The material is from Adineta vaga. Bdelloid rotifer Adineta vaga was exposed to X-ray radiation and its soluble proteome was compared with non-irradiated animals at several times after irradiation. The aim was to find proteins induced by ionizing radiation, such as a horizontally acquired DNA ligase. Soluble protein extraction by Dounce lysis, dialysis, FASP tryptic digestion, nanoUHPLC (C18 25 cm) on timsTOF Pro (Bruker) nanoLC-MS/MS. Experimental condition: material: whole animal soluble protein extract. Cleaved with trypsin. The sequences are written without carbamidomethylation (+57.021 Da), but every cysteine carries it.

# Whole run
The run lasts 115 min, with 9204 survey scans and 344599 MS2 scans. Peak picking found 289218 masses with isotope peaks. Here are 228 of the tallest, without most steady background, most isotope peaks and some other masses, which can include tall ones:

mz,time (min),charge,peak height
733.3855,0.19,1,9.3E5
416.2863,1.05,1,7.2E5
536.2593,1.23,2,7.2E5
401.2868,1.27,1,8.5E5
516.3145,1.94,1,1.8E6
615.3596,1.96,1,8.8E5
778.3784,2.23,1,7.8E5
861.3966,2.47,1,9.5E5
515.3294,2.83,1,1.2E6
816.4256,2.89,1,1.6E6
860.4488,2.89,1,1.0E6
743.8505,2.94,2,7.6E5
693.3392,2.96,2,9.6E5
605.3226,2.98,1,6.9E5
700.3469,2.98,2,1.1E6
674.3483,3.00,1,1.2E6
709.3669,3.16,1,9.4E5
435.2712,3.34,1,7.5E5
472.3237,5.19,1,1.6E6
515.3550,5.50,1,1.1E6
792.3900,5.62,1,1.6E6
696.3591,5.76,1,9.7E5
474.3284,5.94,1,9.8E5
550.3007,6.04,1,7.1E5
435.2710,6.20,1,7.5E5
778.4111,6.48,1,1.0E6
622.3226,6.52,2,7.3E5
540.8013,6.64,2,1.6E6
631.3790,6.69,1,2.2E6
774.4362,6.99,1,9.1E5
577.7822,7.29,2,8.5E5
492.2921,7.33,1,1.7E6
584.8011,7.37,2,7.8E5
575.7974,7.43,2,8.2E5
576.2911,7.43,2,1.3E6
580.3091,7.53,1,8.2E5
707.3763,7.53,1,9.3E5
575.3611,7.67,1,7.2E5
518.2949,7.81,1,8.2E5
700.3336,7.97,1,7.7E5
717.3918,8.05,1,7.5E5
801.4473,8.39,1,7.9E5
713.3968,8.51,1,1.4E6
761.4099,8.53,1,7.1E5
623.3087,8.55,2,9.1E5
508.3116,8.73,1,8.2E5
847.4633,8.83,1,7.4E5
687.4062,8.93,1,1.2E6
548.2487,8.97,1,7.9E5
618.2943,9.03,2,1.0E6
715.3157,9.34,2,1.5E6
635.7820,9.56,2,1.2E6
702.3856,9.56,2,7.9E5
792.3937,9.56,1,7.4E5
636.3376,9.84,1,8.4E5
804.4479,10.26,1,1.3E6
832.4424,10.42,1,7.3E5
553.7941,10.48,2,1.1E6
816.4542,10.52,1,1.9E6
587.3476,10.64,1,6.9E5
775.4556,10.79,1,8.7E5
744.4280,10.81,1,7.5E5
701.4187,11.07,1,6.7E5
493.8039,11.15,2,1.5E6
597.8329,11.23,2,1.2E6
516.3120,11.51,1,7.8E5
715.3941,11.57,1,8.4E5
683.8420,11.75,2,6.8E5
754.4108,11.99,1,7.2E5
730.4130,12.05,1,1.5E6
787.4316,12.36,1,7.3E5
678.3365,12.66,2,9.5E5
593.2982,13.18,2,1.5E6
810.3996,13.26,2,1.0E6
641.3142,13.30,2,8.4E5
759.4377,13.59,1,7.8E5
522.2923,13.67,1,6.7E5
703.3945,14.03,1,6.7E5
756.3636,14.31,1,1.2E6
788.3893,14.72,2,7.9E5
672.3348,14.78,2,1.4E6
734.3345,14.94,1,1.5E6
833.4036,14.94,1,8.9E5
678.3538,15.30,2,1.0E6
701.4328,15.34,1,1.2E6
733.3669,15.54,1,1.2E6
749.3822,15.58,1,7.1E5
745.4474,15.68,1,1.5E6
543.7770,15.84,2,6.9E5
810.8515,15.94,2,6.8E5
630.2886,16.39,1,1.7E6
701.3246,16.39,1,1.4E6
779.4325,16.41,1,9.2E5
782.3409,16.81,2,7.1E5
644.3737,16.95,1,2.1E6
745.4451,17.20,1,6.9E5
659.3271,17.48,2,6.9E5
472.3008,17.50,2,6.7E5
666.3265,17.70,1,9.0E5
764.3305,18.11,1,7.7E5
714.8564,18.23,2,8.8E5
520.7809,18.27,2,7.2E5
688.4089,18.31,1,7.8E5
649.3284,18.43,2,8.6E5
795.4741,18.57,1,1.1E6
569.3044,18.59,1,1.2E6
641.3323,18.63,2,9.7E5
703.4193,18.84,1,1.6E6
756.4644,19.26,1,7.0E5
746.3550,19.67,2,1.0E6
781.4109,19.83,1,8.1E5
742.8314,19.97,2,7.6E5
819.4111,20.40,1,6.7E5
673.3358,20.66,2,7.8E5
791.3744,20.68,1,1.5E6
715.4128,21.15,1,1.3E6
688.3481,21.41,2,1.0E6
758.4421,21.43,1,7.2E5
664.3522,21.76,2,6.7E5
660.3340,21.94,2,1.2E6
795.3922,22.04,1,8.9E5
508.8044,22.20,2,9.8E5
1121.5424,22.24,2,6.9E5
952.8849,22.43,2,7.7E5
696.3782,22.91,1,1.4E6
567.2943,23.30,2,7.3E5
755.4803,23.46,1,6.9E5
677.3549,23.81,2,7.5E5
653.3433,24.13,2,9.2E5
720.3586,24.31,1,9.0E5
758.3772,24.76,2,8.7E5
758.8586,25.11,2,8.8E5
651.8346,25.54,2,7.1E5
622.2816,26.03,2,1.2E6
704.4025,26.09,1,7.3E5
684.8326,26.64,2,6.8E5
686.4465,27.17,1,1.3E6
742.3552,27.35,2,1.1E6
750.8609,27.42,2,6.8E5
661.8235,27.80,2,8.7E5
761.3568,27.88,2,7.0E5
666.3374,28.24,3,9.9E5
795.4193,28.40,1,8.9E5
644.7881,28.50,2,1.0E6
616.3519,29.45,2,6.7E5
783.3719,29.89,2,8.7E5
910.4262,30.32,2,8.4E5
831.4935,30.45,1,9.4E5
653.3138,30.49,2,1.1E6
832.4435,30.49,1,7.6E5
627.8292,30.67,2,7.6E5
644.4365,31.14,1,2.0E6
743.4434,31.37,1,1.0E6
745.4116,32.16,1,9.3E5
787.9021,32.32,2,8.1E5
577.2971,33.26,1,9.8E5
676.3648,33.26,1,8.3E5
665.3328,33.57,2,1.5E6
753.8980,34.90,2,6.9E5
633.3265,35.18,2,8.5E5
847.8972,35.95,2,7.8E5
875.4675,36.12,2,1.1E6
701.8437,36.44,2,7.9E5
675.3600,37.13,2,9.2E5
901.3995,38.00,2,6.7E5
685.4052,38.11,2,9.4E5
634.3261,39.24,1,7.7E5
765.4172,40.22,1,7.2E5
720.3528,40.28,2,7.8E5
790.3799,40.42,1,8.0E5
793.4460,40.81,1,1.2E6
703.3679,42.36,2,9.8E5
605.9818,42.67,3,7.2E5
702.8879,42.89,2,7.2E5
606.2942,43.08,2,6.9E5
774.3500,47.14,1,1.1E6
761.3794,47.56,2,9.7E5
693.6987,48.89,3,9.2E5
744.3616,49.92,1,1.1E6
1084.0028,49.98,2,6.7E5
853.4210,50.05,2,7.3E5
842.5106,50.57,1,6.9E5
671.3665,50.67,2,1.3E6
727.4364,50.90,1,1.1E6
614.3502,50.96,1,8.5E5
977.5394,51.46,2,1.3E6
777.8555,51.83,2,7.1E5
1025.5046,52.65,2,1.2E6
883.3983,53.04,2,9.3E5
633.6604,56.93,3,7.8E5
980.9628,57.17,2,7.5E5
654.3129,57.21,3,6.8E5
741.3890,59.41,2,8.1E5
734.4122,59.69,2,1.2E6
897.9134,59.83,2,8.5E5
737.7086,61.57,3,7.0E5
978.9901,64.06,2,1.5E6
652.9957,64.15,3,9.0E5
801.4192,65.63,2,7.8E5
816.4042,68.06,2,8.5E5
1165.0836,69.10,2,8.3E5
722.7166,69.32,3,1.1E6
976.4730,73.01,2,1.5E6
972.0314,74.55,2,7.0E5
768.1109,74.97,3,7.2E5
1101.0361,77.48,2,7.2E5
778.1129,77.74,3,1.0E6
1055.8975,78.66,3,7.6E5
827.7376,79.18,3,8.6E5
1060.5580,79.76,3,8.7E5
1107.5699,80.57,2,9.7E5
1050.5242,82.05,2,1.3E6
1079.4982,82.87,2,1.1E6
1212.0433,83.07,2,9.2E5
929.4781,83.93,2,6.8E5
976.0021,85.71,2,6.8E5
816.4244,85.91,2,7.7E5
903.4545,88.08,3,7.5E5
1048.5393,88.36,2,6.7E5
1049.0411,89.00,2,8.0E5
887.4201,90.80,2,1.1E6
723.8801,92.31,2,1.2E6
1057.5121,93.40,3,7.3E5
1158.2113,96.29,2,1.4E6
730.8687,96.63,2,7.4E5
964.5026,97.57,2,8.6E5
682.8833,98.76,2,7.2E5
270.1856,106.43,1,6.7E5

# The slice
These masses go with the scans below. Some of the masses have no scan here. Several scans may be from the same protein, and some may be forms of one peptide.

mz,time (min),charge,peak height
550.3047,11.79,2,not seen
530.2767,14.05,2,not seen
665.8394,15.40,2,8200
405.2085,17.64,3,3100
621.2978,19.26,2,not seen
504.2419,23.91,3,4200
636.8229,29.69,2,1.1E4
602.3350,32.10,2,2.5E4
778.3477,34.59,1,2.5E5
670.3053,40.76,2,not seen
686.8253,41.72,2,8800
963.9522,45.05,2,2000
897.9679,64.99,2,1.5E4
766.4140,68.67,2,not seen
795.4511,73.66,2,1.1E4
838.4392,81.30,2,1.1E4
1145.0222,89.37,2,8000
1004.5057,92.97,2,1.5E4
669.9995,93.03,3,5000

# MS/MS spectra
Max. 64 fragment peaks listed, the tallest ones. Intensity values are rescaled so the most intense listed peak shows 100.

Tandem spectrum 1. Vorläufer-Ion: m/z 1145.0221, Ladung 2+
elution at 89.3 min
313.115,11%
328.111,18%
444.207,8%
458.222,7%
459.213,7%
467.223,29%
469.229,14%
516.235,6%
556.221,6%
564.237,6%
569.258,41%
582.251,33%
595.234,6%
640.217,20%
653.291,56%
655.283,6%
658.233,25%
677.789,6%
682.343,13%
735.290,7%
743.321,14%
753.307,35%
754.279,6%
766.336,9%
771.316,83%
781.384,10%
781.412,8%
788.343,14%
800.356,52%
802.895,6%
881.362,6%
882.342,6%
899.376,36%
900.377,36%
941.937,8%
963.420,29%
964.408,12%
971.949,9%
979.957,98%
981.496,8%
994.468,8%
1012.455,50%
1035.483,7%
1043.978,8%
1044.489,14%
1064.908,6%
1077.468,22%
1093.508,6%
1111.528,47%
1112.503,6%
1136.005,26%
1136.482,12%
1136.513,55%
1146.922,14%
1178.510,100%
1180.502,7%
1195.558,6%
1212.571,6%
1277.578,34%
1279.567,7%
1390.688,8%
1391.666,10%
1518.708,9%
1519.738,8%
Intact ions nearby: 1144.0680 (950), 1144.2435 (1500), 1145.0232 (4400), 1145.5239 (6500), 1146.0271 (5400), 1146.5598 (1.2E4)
Fragment ions: y9 1178.510, y16(2+) 979.957, b7 771.316, y5 653.291, precursor-NH3(2+) 1136.513, y6 800.356, b9 1012.455, b10 1111.528, int(PDDIQ) 569.258, b8+i 900.377, b8 899.376, b7-H2O 753.307, y10 1277.578, y4 582.251, y7 963.420, y3 467.223, precursor-H2O(2+) 1136.005, b6 658.233, y8 1077.468, b6-H2O 640.217, int(PDD) 328.111, a7 743.321, y17(2+)+i 1044.489, int(PDDIQL) 682.343, b3-H2O 313.115, y12 1518.708, y17(2+) 1043.978, y17-NH3(2+) 1035.483, b8-NH3 882.342, b10-H2O 1093.508, y4-H2O 564.237, b11-NH3 1195.558, b7-NH3 754.279, b11 1212.571, b8-H2O 881.362
Proposed sequence: DSQPDDIQLVTNYFADYER
Assignment confidence: confident
From: a variant or close relative of Uncharacterized protein (EDS130_LOCUS1496, A0A813NKD2, Adineta ricciae)

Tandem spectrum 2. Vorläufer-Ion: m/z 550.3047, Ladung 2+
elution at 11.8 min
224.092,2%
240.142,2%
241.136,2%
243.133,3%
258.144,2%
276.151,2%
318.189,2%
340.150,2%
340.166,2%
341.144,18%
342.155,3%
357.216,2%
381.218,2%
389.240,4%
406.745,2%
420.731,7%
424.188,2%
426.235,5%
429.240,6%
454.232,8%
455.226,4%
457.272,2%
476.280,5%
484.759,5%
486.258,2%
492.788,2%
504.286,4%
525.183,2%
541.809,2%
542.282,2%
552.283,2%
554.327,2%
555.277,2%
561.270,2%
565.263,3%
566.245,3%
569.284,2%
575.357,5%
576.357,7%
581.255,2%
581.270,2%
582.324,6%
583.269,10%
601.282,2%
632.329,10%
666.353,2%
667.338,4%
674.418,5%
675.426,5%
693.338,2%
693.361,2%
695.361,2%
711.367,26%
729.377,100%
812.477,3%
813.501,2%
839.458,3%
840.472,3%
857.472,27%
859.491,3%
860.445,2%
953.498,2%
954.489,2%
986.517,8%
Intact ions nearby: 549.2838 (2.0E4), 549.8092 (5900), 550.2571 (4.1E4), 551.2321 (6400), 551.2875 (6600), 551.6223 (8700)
Fragment ions: y6 729.377, y7 857.472, b6 711.367, int(PEN) 341.144, int(PENLE) 583.269, y5 632.329, y8 986.517, int(PENL) 454.232, y7-NH3(2+) 420.731, y7(2+) 429.240, y8-H2O(2+) 484.759, y3 389.240, b2 243.133, y7-H2O 839.458, b6-H2O 693.361, b8 953.498, y2-H2O 258.144, y4-NH3 486.258
Proposed sequence: LEKPENLEK
Assignment confidence: confident
From: Uncharacterized protein (EDS130_LOCUS1496, A0A813NKD2, Adineta ricciae)

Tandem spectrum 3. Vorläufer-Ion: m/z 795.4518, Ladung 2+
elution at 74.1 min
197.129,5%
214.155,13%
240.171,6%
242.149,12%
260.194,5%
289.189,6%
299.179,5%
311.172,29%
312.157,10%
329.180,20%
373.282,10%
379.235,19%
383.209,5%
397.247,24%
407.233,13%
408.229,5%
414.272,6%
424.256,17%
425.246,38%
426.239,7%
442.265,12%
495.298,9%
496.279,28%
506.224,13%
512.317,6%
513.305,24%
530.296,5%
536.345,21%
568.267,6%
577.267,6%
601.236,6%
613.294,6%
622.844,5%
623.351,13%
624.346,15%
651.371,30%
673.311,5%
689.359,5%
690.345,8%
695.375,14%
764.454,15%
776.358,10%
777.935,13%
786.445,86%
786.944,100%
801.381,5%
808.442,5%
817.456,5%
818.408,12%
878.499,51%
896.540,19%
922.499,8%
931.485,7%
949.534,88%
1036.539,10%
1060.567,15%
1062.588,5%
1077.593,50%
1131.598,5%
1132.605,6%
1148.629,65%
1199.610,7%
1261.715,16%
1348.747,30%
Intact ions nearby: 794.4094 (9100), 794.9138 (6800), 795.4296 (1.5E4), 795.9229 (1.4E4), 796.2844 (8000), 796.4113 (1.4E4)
Fragment ions: precursor-H2O(2+)+i 786.944, y8 949.534, precursor-H2O(2+) 786.445, y10 1148.629, y7 878.499, y9 1077.593, y12 1348.747, y5 651.371, b3-H2O 311.172, b5-NH3 496.279, b5 513.305, y4 536.345, b3 329.180, b4-H2O 424.256, y11 1261.715, y6 764.454, y9-NH3 1060.567, b7-NH3 695.375, int(NLDY) 506.224, b6-H2O 623.351, a2 214.155, b4 442.265, b2 242.149, b3-NH3 312.157, y3 373.282, b10-H2O 1036.539, b9-NH3 922.499, b11-H2O 1199.610, a4 414.272, y10-NH3+i 1132.605, y9-H2O(2+) 530.296, y2 260.194, y10-NH3 1131.598, y11-NH3(2+) 622.844
Proposed sequence: QLSLAQANLDYIIK
Assignment confidence: confident
From: Uncharacterized protein (EDS130_LOCUS1496, A0A813NKD2, Adineta ricciae)

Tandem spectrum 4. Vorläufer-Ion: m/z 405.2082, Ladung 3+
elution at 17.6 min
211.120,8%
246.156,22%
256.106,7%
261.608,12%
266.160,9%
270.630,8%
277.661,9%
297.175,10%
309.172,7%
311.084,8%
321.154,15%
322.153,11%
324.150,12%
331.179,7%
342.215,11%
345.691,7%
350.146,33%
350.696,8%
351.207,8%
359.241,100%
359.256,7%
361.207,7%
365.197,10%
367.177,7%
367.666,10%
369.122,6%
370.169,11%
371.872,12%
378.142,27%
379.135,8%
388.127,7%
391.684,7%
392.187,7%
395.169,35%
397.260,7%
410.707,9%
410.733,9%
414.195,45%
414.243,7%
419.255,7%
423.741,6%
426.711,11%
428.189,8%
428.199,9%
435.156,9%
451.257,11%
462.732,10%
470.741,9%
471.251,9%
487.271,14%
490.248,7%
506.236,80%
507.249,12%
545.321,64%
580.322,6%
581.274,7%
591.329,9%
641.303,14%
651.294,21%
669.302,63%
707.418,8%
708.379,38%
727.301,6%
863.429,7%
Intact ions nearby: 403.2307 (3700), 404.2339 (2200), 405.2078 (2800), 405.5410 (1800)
Fragment ions: y3 359.241, b4 506.236, y4 545.321, b5 669.302, y5 708.379, a3 350.146, b3 378.142, y2 246.156, b5-H2O 651.294, a5 641.303, y7(2+) 487.271, y3-NH3 342.215, int(HK) 266.160, int(KYWL) 591.329, b6(2+) 428.189
Proposed sequence: (pyro)-EEHKYWLAR
Assignment confidence: leaning
From: Uncharacterized protein (EDS130_LOCUS1496, A0A813NKD2, Adineta ricciae), if the peptide is right

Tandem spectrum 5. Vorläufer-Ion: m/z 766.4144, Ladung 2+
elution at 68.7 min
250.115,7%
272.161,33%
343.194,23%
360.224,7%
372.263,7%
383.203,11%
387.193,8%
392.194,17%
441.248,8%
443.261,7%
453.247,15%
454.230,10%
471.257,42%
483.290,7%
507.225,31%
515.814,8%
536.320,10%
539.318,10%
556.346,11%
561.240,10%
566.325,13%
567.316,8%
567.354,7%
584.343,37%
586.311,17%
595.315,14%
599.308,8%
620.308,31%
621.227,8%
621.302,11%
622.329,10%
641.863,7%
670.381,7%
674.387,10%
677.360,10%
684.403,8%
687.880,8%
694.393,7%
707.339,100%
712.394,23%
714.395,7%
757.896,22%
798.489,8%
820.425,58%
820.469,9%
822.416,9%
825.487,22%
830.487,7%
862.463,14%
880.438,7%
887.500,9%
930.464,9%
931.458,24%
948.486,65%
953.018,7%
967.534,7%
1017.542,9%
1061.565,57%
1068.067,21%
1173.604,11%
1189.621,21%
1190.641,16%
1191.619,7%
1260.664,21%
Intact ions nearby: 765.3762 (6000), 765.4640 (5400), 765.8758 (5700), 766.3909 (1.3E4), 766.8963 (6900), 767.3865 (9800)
Fragment ions: y6 707.339, y8 948.486, y7 820.425, y9 1061.565, b5 471.257, b6 584.343, b3 272.161, y4 507.225, y5 620.308, y8-NH3 931.458, b4 343.194, b7 712.394, precursor-NH3(2+) 757.896, b8 825.487, y11 1260.664, y10 1189.621, y3 392.194, y10-H2O(2+) 586.311, b5-H2O 453.247, y10(2+) 595.315, b6-H2O 566.325, a6 556.346, y11-NH3(2+) 622.329, b5-NH3 454.230, y8-H2O 930.464, a7 684.403, int(AQLQ) 441.248, b6-NH3 567.316, a5 443.261, int(QLQI) 483.290, b7-H2O 694.393
Proposed sequence: TGIAQLQISLDNMK
Assignment confidence: confident
From: Uncharacterized protein (EDS130_LOCUS1496, A0A813NKD2, Adineta ricciae)

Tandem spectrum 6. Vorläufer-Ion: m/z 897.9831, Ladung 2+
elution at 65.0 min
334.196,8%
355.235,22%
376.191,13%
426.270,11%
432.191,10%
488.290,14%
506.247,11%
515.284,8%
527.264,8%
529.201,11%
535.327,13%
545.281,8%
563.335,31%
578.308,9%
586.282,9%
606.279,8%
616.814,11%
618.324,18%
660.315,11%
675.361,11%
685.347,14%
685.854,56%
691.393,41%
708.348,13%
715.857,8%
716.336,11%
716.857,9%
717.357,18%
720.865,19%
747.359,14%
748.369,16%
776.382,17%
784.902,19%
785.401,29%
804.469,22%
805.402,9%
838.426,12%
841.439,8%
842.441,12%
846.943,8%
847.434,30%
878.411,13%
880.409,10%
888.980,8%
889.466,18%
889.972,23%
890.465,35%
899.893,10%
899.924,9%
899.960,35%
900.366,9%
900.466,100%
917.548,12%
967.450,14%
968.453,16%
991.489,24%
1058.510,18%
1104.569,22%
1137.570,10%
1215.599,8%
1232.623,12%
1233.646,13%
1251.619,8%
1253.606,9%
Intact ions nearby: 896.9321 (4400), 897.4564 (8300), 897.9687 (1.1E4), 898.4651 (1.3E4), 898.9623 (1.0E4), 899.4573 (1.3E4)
Fragment ions: b6 691.393, b5 563.335, y13(2+)+i 785.401, y8 991.489, precursor-NH3(2+)+i 889.972, y9 1104.569, b3 355.235, b7 804.469, y13(2+) 784.902, y12(2+) 720.865, precursor-NH3(2+) 889.466, y5 618.324, y13-NH3(2+) 776.382, y11(2+) 685.347, y6 747.359, y3 376.191, y7 878.411, y10 1232.623, b8 917.548, b4 426.270, y10(2+) 616.814, y10-NH3 1215.599, y14(2+) 841.439, precursor-H2O(2+) 888.980
Proposed sequence: LLQAHQLIMEIENSR
Assignment confidence: confident
From: Uncharacterized protein (EDS130_LOCUS1496, A0A813NKD2, Adineta ricciae)

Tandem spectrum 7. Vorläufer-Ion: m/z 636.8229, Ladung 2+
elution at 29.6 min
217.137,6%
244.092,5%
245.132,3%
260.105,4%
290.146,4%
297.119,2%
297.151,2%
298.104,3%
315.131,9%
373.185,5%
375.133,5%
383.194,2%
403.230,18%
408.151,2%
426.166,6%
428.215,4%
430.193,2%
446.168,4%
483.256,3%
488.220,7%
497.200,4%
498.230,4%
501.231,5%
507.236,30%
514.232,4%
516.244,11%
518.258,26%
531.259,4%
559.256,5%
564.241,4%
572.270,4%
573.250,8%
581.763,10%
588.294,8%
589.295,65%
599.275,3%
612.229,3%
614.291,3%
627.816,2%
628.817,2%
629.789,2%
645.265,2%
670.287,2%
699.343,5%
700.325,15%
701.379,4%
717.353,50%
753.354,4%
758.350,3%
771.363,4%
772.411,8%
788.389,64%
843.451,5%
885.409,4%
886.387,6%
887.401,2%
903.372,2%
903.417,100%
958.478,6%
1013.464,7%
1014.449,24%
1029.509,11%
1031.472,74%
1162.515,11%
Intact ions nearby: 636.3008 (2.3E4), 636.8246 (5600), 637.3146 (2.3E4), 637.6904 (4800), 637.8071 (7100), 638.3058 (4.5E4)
Fragment ions: y10 1029.509, y5 588.294, y7 772.411, y9 958.478, b5 501.231, y8 843.451, y6 701.379, b6 572.270, b3-H2O 297.151, b4 430.193, precursor-H2O(2+) 627.816
Proposed sequence: DKADAALANMPR
Assignment confidence: tentative
Other possibilities: DKADAAIANMPR [tentative]
The sequence fits with Ile and with Leu.
From: Uncharacterized protein (EDS130_LOCUS1496, A0A813NKD2, Adineta ricciae)

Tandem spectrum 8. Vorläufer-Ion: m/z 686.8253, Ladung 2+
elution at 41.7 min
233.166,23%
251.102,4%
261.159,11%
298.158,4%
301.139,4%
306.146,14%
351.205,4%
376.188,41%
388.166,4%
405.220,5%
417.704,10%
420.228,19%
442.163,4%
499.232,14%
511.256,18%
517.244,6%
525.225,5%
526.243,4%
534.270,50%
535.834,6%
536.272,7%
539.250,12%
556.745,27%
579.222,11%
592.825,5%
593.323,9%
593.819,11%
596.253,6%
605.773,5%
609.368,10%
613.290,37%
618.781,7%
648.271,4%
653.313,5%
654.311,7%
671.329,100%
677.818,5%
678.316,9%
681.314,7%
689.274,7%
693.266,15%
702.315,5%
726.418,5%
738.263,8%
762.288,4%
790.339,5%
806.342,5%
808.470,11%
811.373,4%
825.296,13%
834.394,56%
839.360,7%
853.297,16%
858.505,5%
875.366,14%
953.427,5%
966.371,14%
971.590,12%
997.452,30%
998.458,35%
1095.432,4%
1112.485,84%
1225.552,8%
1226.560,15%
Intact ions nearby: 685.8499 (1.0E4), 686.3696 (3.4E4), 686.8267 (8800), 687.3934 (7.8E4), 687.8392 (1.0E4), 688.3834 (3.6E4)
Fragment ions: y5 671.329, y8 1112.485, y6 834.394, y4 534.270, b3 376.188, y9(2+) 613.290, y7+i 998.458, y7 997.452, y8(2+) 556.745, a2 233.166, y3 420.228, a4 511.256, y7(2+) 499.232, b4 539.250, int(DYYH) 579.222, b2 261.159, y6(2+) 417.704, precursor-NH3(2+) 678.316, y9 1225.552, y5-NH3 654.311, y4-NH3 517.244, int(HNCL) 525.225, b5 702.315, b7 953.427, precursor-H2O(2+) 677.818, int(DYY) 442.163, int(NCL) 388.166, b8-H2O 1095.432
Proposed sequence: FLDYYHNCLK
Assignment confidence: confident
From: Uncharacterized protein (EDS130_LOCUS1496, A0A813NKD2, Adineta ricciae)

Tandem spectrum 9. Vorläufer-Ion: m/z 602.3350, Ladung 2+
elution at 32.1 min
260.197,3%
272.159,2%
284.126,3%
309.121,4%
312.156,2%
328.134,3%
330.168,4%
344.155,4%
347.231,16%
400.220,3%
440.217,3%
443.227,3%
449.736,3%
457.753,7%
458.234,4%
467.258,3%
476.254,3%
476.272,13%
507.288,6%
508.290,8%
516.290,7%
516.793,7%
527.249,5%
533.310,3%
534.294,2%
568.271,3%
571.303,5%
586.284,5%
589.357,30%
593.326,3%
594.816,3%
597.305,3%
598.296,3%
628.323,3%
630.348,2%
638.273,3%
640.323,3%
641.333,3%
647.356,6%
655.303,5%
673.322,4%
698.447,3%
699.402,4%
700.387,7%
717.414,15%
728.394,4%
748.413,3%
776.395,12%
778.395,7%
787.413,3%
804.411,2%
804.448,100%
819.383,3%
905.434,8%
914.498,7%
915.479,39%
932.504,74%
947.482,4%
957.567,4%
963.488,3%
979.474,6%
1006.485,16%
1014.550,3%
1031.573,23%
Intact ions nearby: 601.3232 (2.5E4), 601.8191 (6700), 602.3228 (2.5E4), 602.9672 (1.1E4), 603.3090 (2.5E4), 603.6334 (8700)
Fragment ions: y7 804.448, y8 932.504, y8-NH3 915.479, y5 589.357, y9 1031.573, y3 347.231, y6 717.414, y4 476.272, y8-H2O 914.498, y8-H2O(2+) 457.753, y6-NH3 700.387, y9(2+)+i 516.793, y9(2+) 516.290, y9-H2O(2+) 507.288, y6-H2O 699.402, int(QSQ) 344.155, b7 728.394, int(LES) 330.168, b4 400.220, precursor-H2O(2+) 593.326, y9-NH3 1014.550, y7-NH3 787.413, int(VQSQ) 443.227, y2 260.197, b6-H2O 597.305, b3 272.159, int(LES-H2O) 312.156
Proposed sequence: TAVQSQLESIK
Assignment confidence: confident
From: Uncharacterized protein (EDS130_LOCUS1496, A0A813NKD2, Adineta ricciae)

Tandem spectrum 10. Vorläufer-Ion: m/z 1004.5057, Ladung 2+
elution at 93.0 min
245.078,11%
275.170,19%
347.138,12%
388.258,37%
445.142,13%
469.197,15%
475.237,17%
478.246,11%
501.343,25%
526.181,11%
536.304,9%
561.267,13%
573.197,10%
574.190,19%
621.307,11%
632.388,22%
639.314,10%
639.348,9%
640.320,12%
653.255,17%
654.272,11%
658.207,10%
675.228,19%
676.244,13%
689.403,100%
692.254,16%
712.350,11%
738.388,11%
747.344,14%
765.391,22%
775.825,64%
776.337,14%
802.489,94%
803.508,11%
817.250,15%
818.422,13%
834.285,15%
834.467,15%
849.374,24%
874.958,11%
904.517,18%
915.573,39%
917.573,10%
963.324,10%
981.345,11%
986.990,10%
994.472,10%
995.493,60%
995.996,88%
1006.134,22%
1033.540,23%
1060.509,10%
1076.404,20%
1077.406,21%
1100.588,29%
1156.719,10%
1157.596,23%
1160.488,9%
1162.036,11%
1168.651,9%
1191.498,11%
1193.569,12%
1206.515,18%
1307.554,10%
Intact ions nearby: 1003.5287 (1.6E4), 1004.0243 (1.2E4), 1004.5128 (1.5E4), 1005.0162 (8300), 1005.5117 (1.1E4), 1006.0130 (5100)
Fragment ions: y6 689.403, y7 802.489, precursor-NH3(2+) 995.996, precursor-H2O(2+) 995.493, y8 915.573, y3 388.258, y4 501.343, y5 632.388, b9-NH3+i 1077.406, b9-NH3 1076.404, b6-NH3 675.228, y2 275.170, b5-NH3 574.190, b10 1206.515, b6 692.254, b7-H2O 834.285, b4-NH3 445.142, b3 347.138, int(DE) 245.078, y15(2+) 874.958, b5-H2O 573.197, y10 1156.719, b8-NH3 963.324
Proposed sequence: QMSDETCQLILGMILQK
Assignment confidence: confident
From: Uncharacterized protein (EDS130_LOCUS1496, A0A813NKD2, Adineta ricciae)

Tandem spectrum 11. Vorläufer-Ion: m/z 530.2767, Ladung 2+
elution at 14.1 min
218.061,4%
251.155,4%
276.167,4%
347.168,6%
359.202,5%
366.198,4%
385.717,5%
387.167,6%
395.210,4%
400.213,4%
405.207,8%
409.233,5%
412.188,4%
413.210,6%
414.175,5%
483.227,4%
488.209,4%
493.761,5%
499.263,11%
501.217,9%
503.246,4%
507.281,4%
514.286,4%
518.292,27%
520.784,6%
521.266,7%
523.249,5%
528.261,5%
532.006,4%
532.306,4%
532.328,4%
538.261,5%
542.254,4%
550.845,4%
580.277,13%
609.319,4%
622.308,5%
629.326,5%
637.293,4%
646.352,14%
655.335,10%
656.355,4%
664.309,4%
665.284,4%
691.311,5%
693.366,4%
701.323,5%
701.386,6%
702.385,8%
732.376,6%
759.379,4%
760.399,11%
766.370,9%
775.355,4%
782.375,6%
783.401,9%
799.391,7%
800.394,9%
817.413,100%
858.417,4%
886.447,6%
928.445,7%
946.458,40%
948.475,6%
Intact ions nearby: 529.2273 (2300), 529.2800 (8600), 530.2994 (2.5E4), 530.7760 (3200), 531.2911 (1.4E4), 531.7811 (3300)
Fragment ions: y7 817.413, y8 946.458, y4 518.292, y5 646.352, y6 760.399, b6 655.335, b7-H2O 766.370, y7-NH3 800.394, y3 405.207, precursor-H2O(2+) 521.266, y8-H2O 928.445, y7-H2O 799.391, int(GNQL) 413.210, y5-NH3 629.326, b5 542.254, y2 276.167, y7-H2O(2+) 400.213
Proposed sequence: IEGNQLETR
Assignment confidence: confident
From: Uncharacterized protein (EDS130_LOCUS1496, A0A813NKD2, Adineta ricciae)

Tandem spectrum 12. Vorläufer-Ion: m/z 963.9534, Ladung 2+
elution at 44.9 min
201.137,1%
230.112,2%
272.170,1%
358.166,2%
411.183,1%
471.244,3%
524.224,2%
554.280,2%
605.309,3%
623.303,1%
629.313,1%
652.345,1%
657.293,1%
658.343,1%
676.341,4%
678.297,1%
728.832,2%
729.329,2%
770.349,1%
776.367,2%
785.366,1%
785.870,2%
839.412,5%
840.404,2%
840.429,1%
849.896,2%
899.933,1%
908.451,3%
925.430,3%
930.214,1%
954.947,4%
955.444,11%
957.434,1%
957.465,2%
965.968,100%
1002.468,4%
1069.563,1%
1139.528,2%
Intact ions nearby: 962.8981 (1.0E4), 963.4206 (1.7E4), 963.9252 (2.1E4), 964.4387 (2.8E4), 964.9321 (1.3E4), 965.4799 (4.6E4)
Fragment ions: precursor-NH3(2+) 955.444, y7 839.412, y8 1002.468, y6 676.341, precursor-H2O(2+) 954.947, b8 925.430, b4 471.244, y5 605.309, y14(2+) 849.896, y13(2+)+i 785.870, b5-H2O 554.280, y12(2+)+i 729.329, y12(2+) 728.832, y9 1139.528, y13-H2O(2+) 776.367, b3 358.166, y13(2+) 785.366, y11(2+) 678.297, b7-H2O 770.349, y6-H2O 658.343, y2 272.170
Proposed sequence: EVELTSEHYYATTMPR
Assignment confidence: confident
From: a variant or close relative of Uncharacterized protein (EDS130_LOCUS1496, A0A813NKD2, Adineta ricciae)

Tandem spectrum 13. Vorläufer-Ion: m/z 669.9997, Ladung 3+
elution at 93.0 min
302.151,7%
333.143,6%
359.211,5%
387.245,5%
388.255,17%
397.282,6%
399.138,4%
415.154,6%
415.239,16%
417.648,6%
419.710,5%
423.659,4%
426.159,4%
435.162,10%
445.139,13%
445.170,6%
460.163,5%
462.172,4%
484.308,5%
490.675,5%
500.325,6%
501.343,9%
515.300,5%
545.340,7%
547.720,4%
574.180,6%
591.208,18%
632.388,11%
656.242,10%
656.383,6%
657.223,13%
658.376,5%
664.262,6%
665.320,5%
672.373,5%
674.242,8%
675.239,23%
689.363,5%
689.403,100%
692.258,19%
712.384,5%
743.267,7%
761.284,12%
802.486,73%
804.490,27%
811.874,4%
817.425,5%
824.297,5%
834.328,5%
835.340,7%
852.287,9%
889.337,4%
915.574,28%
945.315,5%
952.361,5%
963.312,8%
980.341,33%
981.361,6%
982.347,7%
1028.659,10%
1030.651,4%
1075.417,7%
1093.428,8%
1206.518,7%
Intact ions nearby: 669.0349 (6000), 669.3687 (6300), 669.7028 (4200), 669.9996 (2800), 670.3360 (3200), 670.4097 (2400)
The same neutral mass as scan 10, at another charge and at about the same time. Shared peaks include scan 10's b6, b10, y3, y4, y5, y6, y7 and y8.
Fragment ions: y6 689.403, y7 802.486, b8 980.341, y8 915.574, b6-NH3 675.239, b6 692.258, b5 591.208, y3 388.255, int(ILGM) 415.239, b4-NH3 445.139, y5 632.388, y9 1028.659, b7 852.287, y4 501.343, b8-NH3 963.312, b6-H2O 674.242, b9 1093.428, b9-H2O 1075.417, b10 1206.518, b5-NH3 574.180, int(LILG) 397.282, a6 664.262, y4-NH3 484.308, y6-NH3 672.373, a7 824.297, b4 462.172
Proposed sequence: QMSDETCQLILGMILQK
Assignment confidence: confident
From: Uncharacterized protein (EDS130_LOCUS1496, A0A813NKD2, Adineta ricciae)

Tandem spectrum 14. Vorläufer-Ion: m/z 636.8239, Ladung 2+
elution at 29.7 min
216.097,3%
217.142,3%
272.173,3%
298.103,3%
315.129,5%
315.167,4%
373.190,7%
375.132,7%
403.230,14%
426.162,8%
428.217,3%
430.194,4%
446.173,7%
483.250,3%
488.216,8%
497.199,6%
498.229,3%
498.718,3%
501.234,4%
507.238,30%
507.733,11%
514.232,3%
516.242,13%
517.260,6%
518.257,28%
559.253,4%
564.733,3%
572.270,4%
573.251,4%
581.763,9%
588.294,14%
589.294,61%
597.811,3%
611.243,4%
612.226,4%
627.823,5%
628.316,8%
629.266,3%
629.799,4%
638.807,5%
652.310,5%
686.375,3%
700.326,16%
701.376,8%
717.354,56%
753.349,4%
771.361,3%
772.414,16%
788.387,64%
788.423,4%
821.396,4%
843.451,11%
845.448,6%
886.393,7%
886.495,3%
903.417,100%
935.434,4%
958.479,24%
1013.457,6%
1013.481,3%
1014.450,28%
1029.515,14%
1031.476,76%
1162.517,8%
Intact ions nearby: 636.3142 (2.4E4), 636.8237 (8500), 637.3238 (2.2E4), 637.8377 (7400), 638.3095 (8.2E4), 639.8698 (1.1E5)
Fragment ions: y9 958.479, y7 772.414, y5 588.294, y10 1029.515, y8 843.451, precursor-NH3(2+) 628.316, y6 701.376, y4 517.260, precursor-H2O(2+) 627.823, b5 501.234, b3 315.167, b6 572.270, b4 430.194, y2 272.173
Proposed sequence: DKADAALANMPR
Assignment confidence: tentative
Other possibilities: DKADAAIANMPR [tentative]
The sequence fits with Ile and with Leu.
From: Uncharacterized protein (EDS130_LOCUS1496, A0A813NKD2, Adineta ricciae)

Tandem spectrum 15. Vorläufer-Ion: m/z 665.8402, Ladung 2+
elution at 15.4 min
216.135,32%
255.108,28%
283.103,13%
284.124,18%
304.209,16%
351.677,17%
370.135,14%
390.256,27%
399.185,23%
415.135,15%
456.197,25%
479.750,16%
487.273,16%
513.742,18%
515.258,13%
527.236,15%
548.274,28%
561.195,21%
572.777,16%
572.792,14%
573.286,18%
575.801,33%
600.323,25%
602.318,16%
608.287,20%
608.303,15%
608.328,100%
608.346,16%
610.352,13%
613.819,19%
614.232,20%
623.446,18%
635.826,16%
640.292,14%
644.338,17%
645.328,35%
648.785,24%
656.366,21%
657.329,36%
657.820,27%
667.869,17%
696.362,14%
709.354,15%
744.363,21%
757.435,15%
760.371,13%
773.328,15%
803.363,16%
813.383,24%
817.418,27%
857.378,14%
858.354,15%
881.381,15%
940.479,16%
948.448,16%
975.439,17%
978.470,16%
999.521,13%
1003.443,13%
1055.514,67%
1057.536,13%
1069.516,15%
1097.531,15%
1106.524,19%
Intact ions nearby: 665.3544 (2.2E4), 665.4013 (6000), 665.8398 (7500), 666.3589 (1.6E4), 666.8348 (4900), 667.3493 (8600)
Fragment ions: y10(2+) 608.328, b9 1055.514, precursor-NH3(2+) 657.329, b2-NH3 255.108, y7 817.418, b7 813.383
Proposed sequence: DRIEGNQLETR
Assignment confidence: fairly confident
From: Uncharacterized protein (EDS130_LOCUS1496, A0A813NKD2, Adineta ricciae)

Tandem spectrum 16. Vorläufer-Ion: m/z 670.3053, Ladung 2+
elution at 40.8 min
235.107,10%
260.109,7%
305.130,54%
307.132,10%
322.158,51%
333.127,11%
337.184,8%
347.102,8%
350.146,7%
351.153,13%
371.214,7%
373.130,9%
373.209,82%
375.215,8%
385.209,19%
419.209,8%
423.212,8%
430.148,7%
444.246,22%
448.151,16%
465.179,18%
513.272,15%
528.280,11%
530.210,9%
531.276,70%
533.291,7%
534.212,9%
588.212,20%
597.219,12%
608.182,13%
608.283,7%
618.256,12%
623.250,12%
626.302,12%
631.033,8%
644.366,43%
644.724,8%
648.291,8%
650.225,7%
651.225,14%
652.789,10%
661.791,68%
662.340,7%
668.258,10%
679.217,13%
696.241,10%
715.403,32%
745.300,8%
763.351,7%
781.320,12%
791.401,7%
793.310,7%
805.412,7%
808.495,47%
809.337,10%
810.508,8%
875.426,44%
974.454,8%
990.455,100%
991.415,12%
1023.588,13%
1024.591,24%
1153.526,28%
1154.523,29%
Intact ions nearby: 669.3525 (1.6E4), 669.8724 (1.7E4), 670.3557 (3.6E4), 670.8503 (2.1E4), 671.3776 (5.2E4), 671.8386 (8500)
Fragment ions: y9 990.455, y3 373.209, y5 531.276, precursor-NH3(2+) 661.791, a2 322.158, y8 875.426, y6 644.366, y7 715.403, y10+i 1154.523, y10 1153.526, y4 444.246, b3 465.179, y5-H2O 513.272, b6 809.337, b5 696.241, int(DCA) 347.102, b2 350.146
Proposed sequence: WYDCAISAPEK
Assignment confidence: confident
From: Uncharacterized protein (EDS130_LOCUS1496, A0A813NKD2, Adineta ricciae)

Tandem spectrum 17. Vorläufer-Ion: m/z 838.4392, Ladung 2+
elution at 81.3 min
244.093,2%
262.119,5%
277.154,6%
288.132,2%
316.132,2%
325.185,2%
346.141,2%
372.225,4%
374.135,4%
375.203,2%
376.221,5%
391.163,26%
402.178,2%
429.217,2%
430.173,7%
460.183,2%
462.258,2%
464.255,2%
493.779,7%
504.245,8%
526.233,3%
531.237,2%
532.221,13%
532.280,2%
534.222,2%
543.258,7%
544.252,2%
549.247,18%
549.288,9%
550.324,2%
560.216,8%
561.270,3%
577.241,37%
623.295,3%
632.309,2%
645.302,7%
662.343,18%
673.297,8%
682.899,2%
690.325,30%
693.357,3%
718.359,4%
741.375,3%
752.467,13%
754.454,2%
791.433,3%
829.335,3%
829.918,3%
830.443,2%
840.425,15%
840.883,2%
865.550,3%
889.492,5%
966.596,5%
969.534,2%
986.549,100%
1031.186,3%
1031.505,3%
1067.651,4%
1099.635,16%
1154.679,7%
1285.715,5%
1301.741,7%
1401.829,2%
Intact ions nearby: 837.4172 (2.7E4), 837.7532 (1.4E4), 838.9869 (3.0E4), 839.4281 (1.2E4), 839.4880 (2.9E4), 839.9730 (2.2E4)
Fragment ions: y9 986.549, b4 577.241, b5 690.325, b3 391.163, a4 549.247, y10 1099.635, y5 549.288, b4-NH3 560.216, b5-NH3 673.297, int(NEWI) 543.258, y9(2+) 493.779, int(NEW) 430.173, y11 1285.715, b2 262.119, y8 889.492, b3-NH3 374.135, precursor-NH3(2+) 829.918, y10(2+) 550.324, int(IPN) 325.185, int(EW-CO) 288.132, int(EW) 316.132, y4 462.258, y9-NH3 969.534, int(NE) 244.093
Proposed sequence: FNEWIPNIISSEVK
Assignment confidence: confident
From: Uncharacterized protein (EDS130_LOCUS1496, A0A813NKD2, Adineta ricciae)
Looks chimeric with: IYVFSTTLPIAVAPGK, 2+, precursor 838.99. Ions: b2 277.154, y4 372.225, b3 376.221, y8 752.467, y9 865.550, y10 966.596, y11 1067.651, y12 1154.679, y13 1301.741

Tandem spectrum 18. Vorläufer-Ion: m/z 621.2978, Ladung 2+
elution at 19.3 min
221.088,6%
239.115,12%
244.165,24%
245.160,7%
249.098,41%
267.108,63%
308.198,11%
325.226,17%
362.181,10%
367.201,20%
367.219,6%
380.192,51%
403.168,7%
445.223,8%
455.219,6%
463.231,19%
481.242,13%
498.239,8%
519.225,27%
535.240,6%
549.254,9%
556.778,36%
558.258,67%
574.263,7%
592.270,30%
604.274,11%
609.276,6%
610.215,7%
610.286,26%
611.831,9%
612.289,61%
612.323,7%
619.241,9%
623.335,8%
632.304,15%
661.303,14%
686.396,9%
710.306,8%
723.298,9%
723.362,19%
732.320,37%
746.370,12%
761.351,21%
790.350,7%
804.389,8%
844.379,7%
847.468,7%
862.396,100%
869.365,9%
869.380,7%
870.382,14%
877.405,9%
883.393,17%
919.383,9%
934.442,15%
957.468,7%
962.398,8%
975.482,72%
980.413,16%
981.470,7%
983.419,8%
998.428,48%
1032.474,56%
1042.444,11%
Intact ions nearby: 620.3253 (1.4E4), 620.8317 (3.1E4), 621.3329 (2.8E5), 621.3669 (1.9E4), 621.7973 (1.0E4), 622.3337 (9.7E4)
Fragment ions: y7 862.396, y8 975.482, b2 267.108, precursor-H2O(2+) 612.289, b3 380.192, b8 998.428, b2-H2O 249.098, y9(2+) 556.778, b5-H2O 592.270, y4 519.225, b5 610.286, y2 244.165, y6 761.351, b6 723.362, b4-H2O 463.231, b7 883.393, b8-H2O 980.413, y5 632.304, b4 481.242, a2 239.115, b6(2+) 362.181, y8-H2O 957.468, y7-H2O 844.379
Proposed sequence: EHLTEICDPK
Assignment confidence: fairly confident
Other possibilities: EHITEICDPK [doubtful]
The sequence fits with Ile and with Leu.
From: Uncharacterized protein (EDS130_LOCUS1496, A0A813NKD2, Adineta ricciae)

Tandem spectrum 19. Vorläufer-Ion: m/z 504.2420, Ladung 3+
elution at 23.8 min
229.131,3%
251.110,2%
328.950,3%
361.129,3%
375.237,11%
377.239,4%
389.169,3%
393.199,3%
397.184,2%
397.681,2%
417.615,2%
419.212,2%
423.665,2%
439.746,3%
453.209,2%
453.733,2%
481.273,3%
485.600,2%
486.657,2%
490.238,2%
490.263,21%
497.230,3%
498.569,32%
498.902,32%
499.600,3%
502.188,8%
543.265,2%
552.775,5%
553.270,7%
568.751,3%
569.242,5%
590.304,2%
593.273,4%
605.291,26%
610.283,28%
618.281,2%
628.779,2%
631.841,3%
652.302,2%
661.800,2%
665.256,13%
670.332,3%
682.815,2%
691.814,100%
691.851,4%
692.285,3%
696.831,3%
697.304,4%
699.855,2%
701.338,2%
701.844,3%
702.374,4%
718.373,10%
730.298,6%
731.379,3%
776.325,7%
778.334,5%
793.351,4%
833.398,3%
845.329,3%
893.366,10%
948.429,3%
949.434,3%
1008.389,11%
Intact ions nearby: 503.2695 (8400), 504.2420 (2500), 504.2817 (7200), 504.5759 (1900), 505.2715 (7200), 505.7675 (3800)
Fragment ions: y11(2+) 691.814, precursor-NH3(3+)+i 498.902, precursor-NH3(3+) 498.569, y10(2+) 610.283, y5 605.291, y4 490.263, y3 375.237, y6 718.373, int(DRDD) 502.188, b6-NH3 776.325, y9(2+) 552.775, b6 793.351, y7 833.398, b9(2+) 568.751, y8 948.429, y8+i 949.434, y11-H2O(2+) 682.815, b6(2+) 397.184
Proposed sequence: KYDRDDLDDLSR
Assignment confidence: confident
From: Uncharacterized protein (EDS130_LOCUS1496, A0A813NKD2, Adineta ricciae)

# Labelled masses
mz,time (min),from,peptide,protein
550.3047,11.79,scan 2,LEKPENLEK,Uncharacterized protein (A0A813NKD2)
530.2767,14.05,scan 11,IEGNQLETR,Uncharacterized protein (A0A813NKD2)
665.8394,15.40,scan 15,DRIEGNQLETR,Uncharacterized protein (A0A813NKD2)
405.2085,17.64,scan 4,(pyro)-EEHKYWLAR (uncertain),"Uncharacterized protein (A0A813NKD2), if the peptide is right"
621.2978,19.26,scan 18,EHLTEICDPK,Uncharacterized protein (A0A813NKD2)
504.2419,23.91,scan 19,KYDRDDLDDLSR,Uncharacterized protein (A0A813NKD2)
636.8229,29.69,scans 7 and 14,DKADAALANMPR (I or L uncertain),Uncharacterized protein (A0A813NKD2)
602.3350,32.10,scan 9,TAVQSQLESIK,Uncharacterized protein (A0A813NKD2)
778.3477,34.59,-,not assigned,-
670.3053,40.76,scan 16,WYDCAISAPEK,Uncharacterized protein (A0A813NKD2)
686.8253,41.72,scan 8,FLDYYHNCLK,Uncharacterized protein (A0A813NKD2)
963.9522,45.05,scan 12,EVELTSEHYYATTMPR,a variant or close relative of Uncharacterized protein (A0A813NKD2)
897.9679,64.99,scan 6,LLQAHQLIMEIENSR,Uncharacterized protein (A0A813NKD2)
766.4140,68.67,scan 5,TGIAQLQISLDNMK,Uncharacterized protein (A0A813NKD2)
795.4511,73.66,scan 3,QLSLAQANLDYIIK,Uncharacterized protein (A0A813NKD2)
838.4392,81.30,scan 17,FNEWIPNIISSEVK,Uncharacterized protein (A0A813NKD2)
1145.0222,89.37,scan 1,DSQPDDIQLVTNYFADYER,a variant or close relative of Uncharacterized protein (A0A813NKD2)
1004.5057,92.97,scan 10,QMSDETCQLILGMILQK,Uncharacterized protein (A0A813NKD2)
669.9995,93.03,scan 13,QMSDETCQLILGMILQK,Uncharacterized protein (A0A813NKD2)

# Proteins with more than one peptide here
- Scans 1, 2, 3, 5, 6, 7, 8, 9, 10, 11, 12, 13, 14, 15, 16, 17, 18 and 19: 16 peptides of Uncharacterized protein (EDS130_LOCUS1496, A0A813NKD2, Adineta ricciae) or of its close relatives. Scan 4 may belong here too.